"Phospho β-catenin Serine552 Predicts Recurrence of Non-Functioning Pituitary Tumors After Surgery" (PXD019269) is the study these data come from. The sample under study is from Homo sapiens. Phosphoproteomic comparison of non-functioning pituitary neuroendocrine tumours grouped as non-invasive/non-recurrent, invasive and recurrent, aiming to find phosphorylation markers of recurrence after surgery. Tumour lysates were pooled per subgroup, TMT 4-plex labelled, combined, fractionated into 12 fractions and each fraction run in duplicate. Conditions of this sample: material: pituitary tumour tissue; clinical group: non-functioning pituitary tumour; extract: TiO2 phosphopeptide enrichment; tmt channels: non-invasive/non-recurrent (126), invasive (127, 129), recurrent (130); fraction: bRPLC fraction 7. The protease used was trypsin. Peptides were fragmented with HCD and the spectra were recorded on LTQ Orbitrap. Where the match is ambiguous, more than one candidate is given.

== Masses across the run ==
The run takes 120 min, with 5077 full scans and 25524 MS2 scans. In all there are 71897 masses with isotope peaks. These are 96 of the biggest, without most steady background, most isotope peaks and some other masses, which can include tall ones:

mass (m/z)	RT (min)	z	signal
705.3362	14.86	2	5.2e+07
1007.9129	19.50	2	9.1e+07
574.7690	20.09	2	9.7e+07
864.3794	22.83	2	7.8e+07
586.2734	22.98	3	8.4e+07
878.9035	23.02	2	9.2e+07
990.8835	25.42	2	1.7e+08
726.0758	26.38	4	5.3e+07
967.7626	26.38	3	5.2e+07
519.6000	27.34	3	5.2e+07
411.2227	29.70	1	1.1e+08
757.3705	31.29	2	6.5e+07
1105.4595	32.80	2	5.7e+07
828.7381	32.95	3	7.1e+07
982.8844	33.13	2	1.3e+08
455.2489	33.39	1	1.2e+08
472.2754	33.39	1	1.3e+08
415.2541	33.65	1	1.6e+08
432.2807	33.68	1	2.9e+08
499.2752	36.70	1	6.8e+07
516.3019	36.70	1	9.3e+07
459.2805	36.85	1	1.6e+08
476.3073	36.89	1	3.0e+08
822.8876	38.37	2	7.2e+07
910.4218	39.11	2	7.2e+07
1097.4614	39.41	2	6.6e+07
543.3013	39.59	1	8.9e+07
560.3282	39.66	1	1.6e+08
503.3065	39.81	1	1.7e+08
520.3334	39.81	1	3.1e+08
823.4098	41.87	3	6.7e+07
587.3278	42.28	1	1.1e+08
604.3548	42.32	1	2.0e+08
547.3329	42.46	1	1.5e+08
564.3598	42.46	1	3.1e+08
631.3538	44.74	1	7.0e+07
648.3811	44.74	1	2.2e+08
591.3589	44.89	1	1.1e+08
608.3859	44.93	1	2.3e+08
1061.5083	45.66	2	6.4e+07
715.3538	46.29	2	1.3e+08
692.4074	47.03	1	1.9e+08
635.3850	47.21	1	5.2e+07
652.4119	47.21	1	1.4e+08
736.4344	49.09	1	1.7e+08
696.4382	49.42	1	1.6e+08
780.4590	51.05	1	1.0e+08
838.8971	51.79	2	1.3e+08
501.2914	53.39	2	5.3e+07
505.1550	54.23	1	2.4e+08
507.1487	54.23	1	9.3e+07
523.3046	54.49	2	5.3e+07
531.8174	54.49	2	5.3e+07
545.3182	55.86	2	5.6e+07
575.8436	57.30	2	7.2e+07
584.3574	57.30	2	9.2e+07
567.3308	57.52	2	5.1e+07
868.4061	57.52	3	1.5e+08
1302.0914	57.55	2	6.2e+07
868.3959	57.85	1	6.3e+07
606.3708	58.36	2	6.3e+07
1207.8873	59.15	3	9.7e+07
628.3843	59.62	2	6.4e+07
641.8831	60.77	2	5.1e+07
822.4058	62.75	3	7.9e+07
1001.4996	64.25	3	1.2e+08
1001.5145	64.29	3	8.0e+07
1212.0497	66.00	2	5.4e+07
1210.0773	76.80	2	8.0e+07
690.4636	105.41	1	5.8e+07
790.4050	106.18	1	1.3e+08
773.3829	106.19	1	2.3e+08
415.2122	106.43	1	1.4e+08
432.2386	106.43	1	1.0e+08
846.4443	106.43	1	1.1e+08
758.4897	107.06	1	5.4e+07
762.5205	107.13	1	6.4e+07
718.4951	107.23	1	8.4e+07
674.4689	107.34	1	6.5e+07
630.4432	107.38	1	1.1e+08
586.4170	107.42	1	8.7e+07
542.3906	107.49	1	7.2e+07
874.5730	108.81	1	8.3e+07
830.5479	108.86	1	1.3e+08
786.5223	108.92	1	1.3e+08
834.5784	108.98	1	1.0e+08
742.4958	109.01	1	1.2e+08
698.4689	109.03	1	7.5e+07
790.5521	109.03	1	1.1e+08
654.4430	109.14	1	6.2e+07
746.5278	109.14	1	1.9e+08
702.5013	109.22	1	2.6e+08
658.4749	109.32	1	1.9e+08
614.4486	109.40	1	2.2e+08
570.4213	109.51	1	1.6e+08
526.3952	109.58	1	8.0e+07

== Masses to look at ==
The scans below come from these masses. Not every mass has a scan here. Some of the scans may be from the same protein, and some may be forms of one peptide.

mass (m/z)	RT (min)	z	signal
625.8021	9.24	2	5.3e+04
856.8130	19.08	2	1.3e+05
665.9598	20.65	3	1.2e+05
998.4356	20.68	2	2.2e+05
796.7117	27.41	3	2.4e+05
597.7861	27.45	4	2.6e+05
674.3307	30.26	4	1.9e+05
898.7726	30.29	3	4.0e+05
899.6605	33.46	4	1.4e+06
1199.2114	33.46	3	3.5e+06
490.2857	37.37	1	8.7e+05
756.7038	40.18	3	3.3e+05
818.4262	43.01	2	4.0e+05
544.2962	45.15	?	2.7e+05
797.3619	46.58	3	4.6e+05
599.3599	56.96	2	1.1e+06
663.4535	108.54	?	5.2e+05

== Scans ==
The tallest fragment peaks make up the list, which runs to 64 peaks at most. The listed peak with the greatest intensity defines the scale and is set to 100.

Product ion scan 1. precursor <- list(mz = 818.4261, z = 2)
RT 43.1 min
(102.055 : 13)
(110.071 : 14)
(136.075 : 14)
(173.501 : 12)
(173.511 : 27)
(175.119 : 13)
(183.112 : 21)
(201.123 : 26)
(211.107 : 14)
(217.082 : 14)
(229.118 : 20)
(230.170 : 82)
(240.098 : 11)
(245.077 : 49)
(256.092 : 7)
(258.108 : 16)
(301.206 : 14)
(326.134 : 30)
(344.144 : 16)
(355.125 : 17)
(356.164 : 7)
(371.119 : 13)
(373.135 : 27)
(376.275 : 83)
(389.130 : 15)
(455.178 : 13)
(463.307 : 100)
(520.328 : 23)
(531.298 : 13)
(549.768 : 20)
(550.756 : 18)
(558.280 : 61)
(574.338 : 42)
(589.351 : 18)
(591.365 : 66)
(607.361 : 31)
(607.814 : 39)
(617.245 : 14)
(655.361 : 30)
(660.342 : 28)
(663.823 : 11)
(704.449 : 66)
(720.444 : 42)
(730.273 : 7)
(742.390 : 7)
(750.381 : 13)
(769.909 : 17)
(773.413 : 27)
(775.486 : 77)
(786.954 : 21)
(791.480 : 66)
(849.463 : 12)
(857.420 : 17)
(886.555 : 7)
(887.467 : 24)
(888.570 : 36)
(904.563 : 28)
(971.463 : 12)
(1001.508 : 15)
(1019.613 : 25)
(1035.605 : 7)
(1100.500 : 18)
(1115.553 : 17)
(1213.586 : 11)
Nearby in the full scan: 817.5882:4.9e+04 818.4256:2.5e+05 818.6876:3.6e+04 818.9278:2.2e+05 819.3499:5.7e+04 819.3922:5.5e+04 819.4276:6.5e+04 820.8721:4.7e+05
Plausible peptides:
1) EVDEQM[Oxidation]LAIQSK[TMT6plex] 99%
Annotation:
y1	376.275
y2	463.307
y3	591.365
y4	704.449
y5	775.486
y6	888.570
y7	1035.605
b2	229.118
b3	344.144
y3-NH3	574.338
b2-H2O	211.107
b3-H2O	326.134
b4-H2O	455.178
b6-H2O	730.273
a1	102.055
a2	201.123
internal DEQ-H2O	355.125
internal DEQ	373.135
cleaved tag	230.170

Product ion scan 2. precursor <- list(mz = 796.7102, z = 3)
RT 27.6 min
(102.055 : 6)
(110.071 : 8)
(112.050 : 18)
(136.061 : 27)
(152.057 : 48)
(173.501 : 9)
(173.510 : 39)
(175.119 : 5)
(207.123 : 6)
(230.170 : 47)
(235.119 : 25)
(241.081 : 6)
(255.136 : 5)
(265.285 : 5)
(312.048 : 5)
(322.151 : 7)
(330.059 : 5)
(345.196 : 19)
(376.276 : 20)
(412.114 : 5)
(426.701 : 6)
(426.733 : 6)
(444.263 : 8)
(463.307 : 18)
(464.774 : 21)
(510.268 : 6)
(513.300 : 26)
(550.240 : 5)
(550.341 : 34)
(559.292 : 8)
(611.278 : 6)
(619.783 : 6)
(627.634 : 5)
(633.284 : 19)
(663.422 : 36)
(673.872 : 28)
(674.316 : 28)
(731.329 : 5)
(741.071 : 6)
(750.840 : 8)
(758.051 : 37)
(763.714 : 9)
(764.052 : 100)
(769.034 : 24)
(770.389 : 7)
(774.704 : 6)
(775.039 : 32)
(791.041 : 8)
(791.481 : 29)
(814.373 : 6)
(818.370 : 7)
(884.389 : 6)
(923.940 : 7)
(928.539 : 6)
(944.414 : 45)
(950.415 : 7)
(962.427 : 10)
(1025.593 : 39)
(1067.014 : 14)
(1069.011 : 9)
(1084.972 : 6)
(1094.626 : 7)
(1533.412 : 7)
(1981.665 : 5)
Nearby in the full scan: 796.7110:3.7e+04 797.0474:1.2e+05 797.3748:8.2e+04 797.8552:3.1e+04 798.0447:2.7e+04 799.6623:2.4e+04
Plausible peptides:
1) [TMT6plex]-DVDDGSGS[Phospho]PHSPHQLSSK[TMT6plex] 75%
2) [TMT6plex]-DVDDGSGSPHS[Phospho]PHQLSSK[TMT6plex] 25%
Annotation (first sequence):
y1	376.276
y2	463.307
y3	550.341
y4	663.422
y5	791.481
y6	928.539
y6(2+)	464.774
y7	1025.593
y7(2+)	513.300
y10(2+)	673.872
b1	345.196
b2	444.263
b3	559.292
b4	674.316
b6	818.370
y16-H3PO4(2+)	923.940
b8-H3PO4	944.414
b11-H3PO4(2+)	633.284
b14-H3PO4(2+)	814.373
prec-H3PO4(3+)	764.052
prec-NH3(3+)	791.041
internal PH-CO	207.123
internal PH	235.119
internal PHS	322.151
imm(H)	110.071
cleaved tag	230.170

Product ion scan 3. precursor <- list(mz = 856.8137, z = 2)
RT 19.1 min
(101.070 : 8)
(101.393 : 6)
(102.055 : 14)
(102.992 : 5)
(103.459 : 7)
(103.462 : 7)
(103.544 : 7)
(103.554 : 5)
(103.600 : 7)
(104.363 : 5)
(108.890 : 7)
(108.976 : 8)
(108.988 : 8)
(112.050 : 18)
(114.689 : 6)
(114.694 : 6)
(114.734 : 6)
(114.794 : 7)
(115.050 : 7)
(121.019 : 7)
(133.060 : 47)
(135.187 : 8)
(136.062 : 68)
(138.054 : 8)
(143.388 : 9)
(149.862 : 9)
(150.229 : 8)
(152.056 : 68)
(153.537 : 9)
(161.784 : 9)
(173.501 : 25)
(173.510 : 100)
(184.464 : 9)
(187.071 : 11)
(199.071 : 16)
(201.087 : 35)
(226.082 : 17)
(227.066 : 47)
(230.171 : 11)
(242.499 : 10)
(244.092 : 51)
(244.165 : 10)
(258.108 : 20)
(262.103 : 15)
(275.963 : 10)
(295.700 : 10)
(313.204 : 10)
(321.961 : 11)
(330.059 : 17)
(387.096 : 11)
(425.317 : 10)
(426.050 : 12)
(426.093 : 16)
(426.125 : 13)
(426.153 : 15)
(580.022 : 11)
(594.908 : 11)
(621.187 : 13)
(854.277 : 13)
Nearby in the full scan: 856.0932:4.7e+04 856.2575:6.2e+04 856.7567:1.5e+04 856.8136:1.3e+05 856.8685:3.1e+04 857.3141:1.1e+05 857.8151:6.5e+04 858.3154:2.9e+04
Plausible peptides: unidentified

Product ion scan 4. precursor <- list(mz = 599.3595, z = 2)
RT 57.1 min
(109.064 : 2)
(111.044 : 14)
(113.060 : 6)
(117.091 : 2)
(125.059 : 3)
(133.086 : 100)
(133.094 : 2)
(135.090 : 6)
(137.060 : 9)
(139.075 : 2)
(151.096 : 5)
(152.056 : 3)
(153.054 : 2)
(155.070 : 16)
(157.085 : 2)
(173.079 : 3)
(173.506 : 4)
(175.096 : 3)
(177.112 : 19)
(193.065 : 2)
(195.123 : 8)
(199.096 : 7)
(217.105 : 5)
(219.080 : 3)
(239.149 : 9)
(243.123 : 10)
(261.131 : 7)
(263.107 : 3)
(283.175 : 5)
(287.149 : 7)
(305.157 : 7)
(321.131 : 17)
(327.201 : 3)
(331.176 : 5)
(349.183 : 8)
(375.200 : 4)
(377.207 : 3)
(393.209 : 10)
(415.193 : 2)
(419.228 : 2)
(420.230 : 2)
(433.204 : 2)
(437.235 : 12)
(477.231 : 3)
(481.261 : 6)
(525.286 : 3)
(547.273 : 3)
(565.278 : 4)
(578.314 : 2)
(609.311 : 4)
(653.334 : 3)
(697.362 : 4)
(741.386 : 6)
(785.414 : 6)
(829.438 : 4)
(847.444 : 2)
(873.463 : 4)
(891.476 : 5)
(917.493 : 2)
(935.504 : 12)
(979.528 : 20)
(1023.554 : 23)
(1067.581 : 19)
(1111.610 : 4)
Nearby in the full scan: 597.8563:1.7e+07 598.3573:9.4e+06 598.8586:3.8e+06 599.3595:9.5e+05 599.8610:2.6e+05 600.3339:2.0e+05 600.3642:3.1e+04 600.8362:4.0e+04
Plausible peptides: no reliable match

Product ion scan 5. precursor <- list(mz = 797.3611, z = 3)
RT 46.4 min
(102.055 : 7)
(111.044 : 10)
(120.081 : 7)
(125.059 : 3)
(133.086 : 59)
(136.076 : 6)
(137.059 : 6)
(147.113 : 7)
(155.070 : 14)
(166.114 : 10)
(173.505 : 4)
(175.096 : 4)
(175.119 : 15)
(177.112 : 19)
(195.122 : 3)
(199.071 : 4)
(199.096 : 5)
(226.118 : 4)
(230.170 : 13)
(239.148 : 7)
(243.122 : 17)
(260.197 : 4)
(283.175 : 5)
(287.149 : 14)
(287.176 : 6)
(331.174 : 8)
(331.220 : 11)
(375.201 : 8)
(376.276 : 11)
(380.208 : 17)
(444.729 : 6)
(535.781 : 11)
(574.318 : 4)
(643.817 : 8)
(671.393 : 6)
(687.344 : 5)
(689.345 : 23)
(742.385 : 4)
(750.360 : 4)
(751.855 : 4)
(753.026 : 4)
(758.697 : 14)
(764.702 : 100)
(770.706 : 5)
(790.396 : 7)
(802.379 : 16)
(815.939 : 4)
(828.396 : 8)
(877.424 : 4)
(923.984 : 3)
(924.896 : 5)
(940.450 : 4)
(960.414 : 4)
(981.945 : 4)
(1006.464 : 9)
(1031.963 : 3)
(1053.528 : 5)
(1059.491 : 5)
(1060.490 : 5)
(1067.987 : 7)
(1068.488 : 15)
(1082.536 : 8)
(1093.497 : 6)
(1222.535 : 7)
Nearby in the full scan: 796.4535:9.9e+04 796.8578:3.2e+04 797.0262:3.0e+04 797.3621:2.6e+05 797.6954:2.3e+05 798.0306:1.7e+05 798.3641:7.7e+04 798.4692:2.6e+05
Plausible peptides:
1) [TMT6plex]-TGWDTSESELS[Phospho]EGELERR 99%
Annotation:
y1	175.119
y2(2+)	166.114
y4(2+)	287.176
y6(2+)	380.208
y7(2+)	444.729
b1	331.220
b3	574.318
b4	689.345
b5	790.396
b6	877.424
b7	1006.464
b8	1093.497
b9	1222.535
y6-NH3	742.385
y9-H3PO4(2+)	535.781
y11-H3PO4(2+)	643.817
y13-H3PO4(2+)	751.855
y14-H3PO4(2+)	802.379
b17-H3PO4(2+)	1059.491
prec-H3PO4(3+)	764.702
imm(E)	102.055
cleaved tag	230.170

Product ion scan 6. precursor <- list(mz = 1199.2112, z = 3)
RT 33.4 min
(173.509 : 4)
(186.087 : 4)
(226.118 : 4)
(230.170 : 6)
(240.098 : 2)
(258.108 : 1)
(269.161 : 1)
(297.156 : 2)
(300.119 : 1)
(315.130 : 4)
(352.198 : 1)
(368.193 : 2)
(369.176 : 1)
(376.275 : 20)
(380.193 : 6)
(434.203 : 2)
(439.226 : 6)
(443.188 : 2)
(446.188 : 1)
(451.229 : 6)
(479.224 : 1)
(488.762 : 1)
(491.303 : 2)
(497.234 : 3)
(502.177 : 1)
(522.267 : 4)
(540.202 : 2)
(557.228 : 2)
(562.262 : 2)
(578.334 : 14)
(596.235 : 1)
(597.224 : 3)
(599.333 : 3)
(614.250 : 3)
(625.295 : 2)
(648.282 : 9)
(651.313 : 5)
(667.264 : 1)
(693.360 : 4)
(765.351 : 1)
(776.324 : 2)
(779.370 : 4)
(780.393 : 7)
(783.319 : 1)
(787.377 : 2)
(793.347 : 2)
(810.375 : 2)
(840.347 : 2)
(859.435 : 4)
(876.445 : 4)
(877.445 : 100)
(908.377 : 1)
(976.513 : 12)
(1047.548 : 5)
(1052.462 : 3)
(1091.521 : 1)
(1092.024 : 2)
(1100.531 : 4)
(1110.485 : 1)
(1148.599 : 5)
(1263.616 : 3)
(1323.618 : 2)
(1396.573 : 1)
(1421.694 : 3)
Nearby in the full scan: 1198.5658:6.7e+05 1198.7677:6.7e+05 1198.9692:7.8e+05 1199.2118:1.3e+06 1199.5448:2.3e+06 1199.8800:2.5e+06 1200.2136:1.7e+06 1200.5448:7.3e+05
Plausible peptides:
1) NAEQNGPVDGQGDNPGPQAAEQGTDTAVPSDSDK[TMT6plex] 99%
Annotation:
y1	376.275
y2	491.303
y3	578.334
y4	693.360
y5	780.393
y6	877.445
y6(2+)	439.226
y7	976.513
y7(2+)	488.762
y8	1047.548
y9	1148.599
y10	1263.616
y12	1421.694
y20(2+)	1100.531
b2	186.087
b3	315.130
b4	443.188
b5	557.228
b6	614.250
b8	810.375
b11	1110.485
b14	1396.573
y6-H2O	859.435
y20-H2O(2+)	1091.521
y20-NH3(2+)	1092.024
b5-NH3	540.202
b6-NH3	597.224
b8-NH3	793.347
b9-NH3	908.377
internal PQ	226.118
internal EQ-H2O	240.098
internal EQ	258.108
internal PQA	297.156
internal PSD	300.119
internal NGPV	368.193
internal GPVD	369.176
internal PGPQ	380.193
internal PGPQA	451.229
internal PVDGQ	497.234
internal PSDSD	502.177
internal PGPQAA	522.267
internal PQAAEQ	625.295
cleaved tag	230.170

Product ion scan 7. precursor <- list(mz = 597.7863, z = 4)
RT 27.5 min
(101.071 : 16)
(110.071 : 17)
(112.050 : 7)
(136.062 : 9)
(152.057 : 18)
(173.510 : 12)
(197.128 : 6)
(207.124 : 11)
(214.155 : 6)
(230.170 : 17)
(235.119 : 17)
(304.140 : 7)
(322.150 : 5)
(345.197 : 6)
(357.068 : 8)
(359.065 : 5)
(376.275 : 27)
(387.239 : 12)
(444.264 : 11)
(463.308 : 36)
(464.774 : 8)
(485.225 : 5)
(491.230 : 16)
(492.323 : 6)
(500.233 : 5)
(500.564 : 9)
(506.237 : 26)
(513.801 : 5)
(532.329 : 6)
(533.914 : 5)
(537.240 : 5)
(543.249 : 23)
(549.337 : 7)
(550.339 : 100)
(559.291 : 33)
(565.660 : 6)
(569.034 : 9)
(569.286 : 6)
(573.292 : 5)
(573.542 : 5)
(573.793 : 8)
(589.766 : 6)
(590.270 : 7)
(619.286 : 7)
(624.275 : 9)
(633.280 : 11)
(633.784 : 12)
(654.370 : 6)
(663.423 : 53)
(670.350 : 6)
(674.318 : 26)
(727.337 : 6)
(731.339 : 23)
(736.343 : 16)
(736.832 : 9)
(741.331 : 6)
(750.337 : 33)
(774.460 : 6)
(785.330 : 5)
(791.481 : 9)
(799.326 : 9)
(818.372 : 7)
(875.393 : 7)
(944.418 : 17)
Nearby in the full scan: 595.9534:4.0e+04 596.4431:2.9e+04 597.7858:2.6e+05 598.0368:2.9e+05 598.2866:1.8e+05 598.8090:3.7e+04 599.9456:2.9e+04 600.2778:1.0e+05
Plausible peptides:
1) [TMT6plex]-DVDDGSGS[Phospho]PHSPHQLSSK[TMT6plex] 85%
2) [TMT6plex]-DVDDGSGSPHS[Phospho]PHQLSSK[TMT6plex] 15%
Annotation (first sequence):
y1	376.275
y2	463.308
y3	550.339
y4	663.423
y5	791.481
y6(2+)	464.774
b1	345.197
b2	444.264
b3	559.291
b4	674.318
b5	731.339
b6	818.372
b7	875.393
b13(2+)	799.326
y3-H2O	532.329
y5-NH3	774.460
y5-H2O(2+)	387.239
b8-H3PO4	944.418
b10-H3PO4(2+)	589.766
b11-H3PO4(2+)	633.280
b13-H3PO4(2+)	750.337
prec-H3PO4(4+)	573.292
internal PH-CO	207.124
internal PH	235.119
internal PHS-H2O	304.140
internal PHS	322.150
imm(Q)	101.071
imm(H)	110.071
cleaved tag	230.170
prec-H3PO4(4+) isotope	573.542
prec-H3PO4(4+) 2nd isotope	573.793
b10-H3PO4(2+) isotope	590.270
b11-H3PO4(2+) isotope	633.784

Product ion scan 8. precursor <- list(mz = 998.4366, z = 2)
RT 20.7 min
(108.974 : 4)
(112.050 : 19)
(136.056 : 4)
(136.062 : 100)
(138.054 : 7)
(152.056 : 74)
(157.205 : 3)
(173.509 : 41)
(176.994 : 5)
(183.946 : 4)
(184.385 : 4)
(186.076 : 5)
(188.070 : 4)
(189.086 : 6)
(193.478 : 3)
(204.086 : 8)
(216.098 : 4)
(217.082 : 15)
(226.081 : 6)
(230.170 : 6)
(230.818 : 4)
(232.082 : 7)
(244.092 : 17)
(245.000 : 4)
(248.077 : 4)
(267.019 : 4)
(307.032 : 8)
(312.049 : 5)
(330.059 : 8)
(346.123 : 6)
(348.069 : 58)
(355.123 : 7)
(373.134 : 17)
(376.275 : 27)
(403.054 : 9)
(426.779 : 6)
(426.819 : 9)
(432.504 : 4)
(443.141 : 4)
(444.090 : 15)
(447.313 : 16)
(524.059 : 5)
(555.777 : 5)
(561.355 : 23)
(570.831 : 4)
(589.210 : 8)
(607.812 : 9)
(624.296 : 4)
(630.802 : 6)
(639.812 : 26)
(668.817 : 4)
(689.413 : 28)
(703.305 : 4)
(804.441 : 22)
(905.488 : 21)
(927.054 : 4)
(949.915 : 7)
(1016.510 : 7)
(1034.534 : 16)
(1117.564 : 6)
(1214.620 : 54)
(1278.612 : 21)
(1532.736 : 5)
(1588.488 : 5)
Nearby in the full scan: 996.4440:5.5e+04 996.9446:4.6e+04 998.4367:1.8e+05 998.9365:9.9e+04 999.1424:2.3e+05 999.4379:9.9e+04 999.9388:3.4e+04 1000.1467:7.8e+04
Plausible peptides:
1) SEENEEPM[Oxidation]ETDQNAK[TMT6plex] 85%
2) SEENEEP[Oxidation]METDQNAK[TMT6plex] 10%
Annotation (first sequence):
y1	376.275
y2	447.313
y3	561.355
y4	689.413
y5	804.441
y6	905.488
y7	1034.534
y9	1278.612
y9(2+)	639.812
b2	217.082
b3	346.123
b5	589.210
y7-H2O	1016.510
y8-CH4SO	1117.564
y9-CH4SO	1214.620
y9-CH4SO(2+)	607.812
y9-H2O(2+)	630.802
b4-NH3	443.141
a2	189.086
internal EEN-H2O	355.123
internal EEN	373.134
cleaved tag	230.170

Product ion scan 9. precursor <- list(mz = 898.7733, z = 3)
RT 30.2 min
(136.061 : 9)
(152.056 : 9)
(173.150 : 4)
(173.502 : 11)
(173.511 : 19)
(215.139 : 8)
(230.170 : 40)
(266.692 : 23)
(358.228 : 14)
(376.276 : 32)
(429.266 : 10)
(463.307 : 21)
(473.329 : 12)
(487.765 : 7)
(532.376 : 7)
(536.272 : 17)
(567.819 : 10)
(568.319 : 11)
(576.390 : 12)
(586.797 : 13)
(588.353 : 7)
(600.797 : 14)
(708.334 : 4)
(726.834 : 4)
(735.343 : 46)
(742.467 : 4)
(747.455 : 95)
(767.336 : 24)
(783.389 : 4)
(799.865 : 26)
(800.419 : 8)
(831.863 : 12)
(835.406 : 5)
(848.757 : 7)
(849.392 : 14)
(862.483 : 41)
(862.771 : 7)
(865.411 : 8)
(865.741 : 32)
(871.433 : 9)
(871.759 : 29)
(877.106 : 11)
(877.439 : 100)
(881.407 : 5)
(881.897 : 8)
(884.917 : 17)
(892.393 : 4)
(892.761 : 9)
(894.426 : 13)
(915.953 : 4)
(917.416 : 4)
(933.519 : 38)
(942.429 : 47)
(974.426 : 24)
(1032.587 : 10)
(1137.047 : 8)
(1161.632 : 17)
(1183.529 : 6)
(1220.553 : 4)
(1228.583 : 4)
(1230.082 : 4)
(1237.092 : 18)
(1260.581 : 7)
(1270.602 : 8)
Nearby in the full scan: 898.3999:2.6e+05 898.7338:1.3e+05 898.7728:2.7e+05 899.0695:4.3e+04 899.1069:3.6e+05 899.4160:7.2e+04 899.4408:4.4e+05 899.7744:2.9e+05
Plausible peptides:
1) [TMT6plex]-QAQQDRDEM[Oxidation]ADEVAN[Deamidated]GNLSK[TMT6plex] 99%
Annotation:
y1	376.276
y2	463.307
y3	576.390
y5	747.455
y6	862.483
y7	933.519
y8	1032.587
y9	1161.632
b1	358.228
b2	429.266
b7(2+)	536.272
b8(2+)	600.797
b11(2+)	767.336
b12(2+)	831.863
b15(2+)	974.426
b5-NH3	783.389
prec-CH4SO(3+)	877.439
prec-H2O(3+)	892.761
cleaved tag	230.170

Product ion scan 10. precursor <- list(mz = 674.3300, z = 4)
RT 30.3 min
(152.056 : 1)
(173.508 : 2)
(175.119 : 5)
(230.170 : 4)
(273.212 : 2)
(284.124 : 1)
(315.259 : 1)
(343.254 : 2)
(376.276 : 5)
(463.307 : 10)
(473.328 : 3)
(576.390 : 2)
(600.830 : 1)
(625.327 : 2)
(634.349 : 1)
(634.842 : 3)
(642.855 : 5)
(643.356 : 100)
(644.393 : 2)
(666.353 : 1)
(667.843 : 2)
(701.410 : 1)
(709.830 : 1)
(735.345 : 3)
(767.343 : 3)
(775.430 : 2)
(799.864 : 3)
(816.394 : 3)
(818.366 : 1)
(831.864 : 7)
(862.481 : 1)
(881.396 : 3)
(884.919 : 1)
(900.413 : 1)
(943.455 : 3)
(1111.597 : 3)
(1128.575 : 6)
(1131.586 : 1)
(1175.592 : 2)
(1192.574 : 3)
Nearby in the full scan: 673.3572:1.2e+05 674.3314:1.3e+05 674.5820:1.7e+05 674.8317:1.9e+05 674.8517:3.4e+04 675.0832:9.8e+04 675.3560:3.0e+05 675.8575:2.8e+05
Same neutral mass as scan 9, at another charge and at about the same time. The peaks in common include that scan's b11(2+), b12(2+), y1, y2, y3 and y6.
Plausible peptides:
1) [TMT6plex]-QAQQDRDEM[Oxidation]ADEVAN[Deamidated]GNLSK[TMT6plex] 70%
2) [TMT6plex]-QAQQDRDEM[Oxidation]ADEVANGN[Deamidated]LSK[TMT6plex] 15%
Annotation (first sequence):
y1	376.276
y2	463.307
y3	576.390
y6	862.481
b10(2+)	709.830
b11(2+)	767.343
b12(2+)	831.864
b13(2+)	881.396
cleaved tag	230.170

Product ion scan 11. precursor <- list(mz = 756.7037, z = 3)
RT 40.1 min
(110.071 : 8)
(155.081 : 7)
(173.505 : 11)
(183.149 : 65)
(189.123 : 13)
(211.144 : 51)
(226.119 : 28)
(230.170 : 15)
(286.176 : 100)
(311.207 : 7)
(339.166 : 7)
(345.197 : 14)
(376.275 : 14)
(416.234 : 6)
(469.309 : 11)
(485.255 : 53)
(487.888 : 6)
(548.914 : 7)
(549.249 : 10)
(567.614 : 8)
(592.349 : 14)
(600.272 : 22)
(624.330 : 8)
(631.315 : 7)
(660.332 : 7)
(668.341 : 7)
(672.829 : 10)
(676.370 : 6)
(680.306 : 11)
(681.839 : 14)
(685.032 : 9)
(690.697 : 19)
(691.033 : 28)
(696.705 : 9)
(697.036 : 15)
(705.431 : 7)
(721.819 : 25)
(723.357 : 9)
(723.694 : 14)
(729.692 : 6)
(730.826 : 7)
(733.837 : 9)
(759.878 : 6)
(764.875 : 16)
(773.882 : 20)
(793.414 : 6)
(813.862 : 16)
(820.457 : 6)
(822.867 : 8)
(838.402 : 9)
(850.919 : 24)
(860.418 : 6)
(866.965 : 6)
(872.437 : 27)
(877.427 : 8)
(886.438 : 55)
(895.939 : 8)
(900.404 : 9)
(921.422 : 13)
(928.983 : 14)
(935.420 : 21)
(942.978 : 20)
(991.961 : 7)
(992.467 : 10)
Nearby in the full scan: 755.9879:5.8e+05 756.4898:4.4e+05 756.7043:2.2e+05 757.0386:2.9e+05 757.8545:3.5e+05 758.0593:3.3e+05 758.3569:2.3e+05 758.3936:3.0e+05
Plausible peptides:
1) [TMT6plex]-DAS[Phospho]PGRGSHGQTPSPGALPLG 95%
Annotation:
y2	189.123
y3	286.176
b1	345.197
b2	416.234
b11(2+)	680.306
b12(2+)	730.826
b14(2+)	822.867
b17(2+)	935.420
b18(2+)	991.961
b3-H3PO4	485.255
b11-H3PO4(2+)	631.315
b12-H3PO4(2+)	681.839
b12-H2O(2+)	721.819
b14-H3PO4(2+)	773.882
b14-H2O(2+)	813.862
b16-H3PO4(2+)	850.919
b17-H3PO4(2+)	886.438
b18-H3PO4(2+)	942.978
internal PG	155.081
internal LP-CO	183.149
internal LP	211.144
internal PGA	226.119
internal PSPG	339.166
imm(H)	110.071
cleaved tag	230.170
b18(2+) isotope	992.467

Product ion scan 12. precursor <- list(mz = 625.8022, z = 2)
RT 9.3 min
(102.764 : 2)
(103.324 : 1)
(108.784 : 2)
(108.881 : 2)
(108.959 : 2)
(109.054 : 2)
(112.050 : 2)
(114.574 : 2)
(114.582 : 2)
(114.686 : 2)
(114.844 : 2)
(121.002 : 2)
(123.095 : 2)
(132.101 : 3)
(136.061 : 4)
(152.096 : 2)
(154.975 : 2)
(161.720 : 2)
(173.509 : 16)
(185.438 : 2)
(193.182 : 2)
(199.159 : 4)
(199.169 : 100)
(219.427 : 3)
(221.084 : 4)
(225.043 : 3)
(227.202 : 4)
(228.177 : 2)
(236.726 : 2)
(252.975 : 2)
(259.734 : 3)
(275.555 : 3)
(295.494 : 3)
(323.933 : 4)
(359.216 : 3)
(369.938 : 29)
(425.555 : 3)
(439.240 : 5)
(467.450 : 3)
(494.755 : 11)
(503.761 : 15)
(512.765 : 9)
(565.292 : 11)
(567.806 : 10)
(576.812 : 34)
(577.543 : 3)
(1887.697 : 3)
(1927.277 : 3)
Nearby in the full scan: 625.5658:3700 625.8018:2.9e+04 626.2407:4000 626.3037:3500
Plausible peptides: unassigned

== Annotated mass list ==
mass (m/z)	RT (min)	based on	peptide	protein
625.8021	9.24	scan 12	no label	-
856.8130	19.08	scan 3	no label	-
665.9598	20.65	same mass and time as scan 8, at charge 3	SEENEEPM[Oxidation]ETDQNAK[TMT6plex] (site uncertain)	HSPA4
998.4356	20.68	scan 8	SEENEEPM[Oxidation]ETDQNAK[TMT6plex] (site uncertain)	HSPA4
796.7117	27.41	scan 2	[TMT6plex]-DVDDGSGS[Phospho]PHSPHQLSSK[TMT6plex] (site uncertain)	WNK1
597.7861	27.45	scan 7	[TMT6plex]-DVDDGSGS[Phospho]PHSPHQLSSK[TMT6plex] (site uncertain)	WNK1
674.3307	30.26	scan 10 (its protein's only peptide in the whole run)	[TMT6plex]-QAQQDRDEM[Oxidation]ADEVAN[Deamidated]GNLSK[TMT6plex] (uncertain)	MYH14, if the peptide is right (rests on one peptide)
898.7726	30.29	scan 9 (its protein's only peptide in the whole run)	[TMT6plex]-QAQQDRDEM[Oxidation]ADEVAN[Deamidated]GNLSK[TMT6plex]	MYH14 (rests on one peptide)
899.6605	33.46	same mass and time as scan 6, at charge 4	NAEQNGPVDGQGDNPGPQAAEQGTDTAVPSDSDK[TMT6plex]	HSPA4
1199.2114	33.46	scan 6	NAEQNGPVDGQGDNPGPQAAEQGTDTAVPSDSDK[TMT6plex]	HSPA4
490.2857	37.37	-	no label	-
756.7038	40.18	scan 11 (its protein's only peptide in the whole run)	[TMT6plex]-DAS[Phospho]PGRGSHGQTPSPGALPLG	SYN1 (rests on one peptide)
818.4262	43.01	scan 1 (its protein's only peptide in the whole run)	EVDEQM[Oxidation]LAIQSK[TMT6plex]	TUBB3 (or a close relative) (rests on one peptide)
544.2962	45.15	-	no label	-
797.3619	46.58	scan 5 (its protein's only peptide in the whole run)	[TMT6plex]-TGWDTSESELS[Phospho]EGELERR	PRPF40B (rests on one peptide)
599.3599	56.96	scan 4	no label	-
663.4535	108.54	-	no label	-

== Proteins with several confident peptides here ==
- Scans 6 and 8: 2 peptides of Heat shock 70 kDa protein 4 (HSPA4, P34932). These scans cover residues 503-517 and 799-832 of its 840 residues.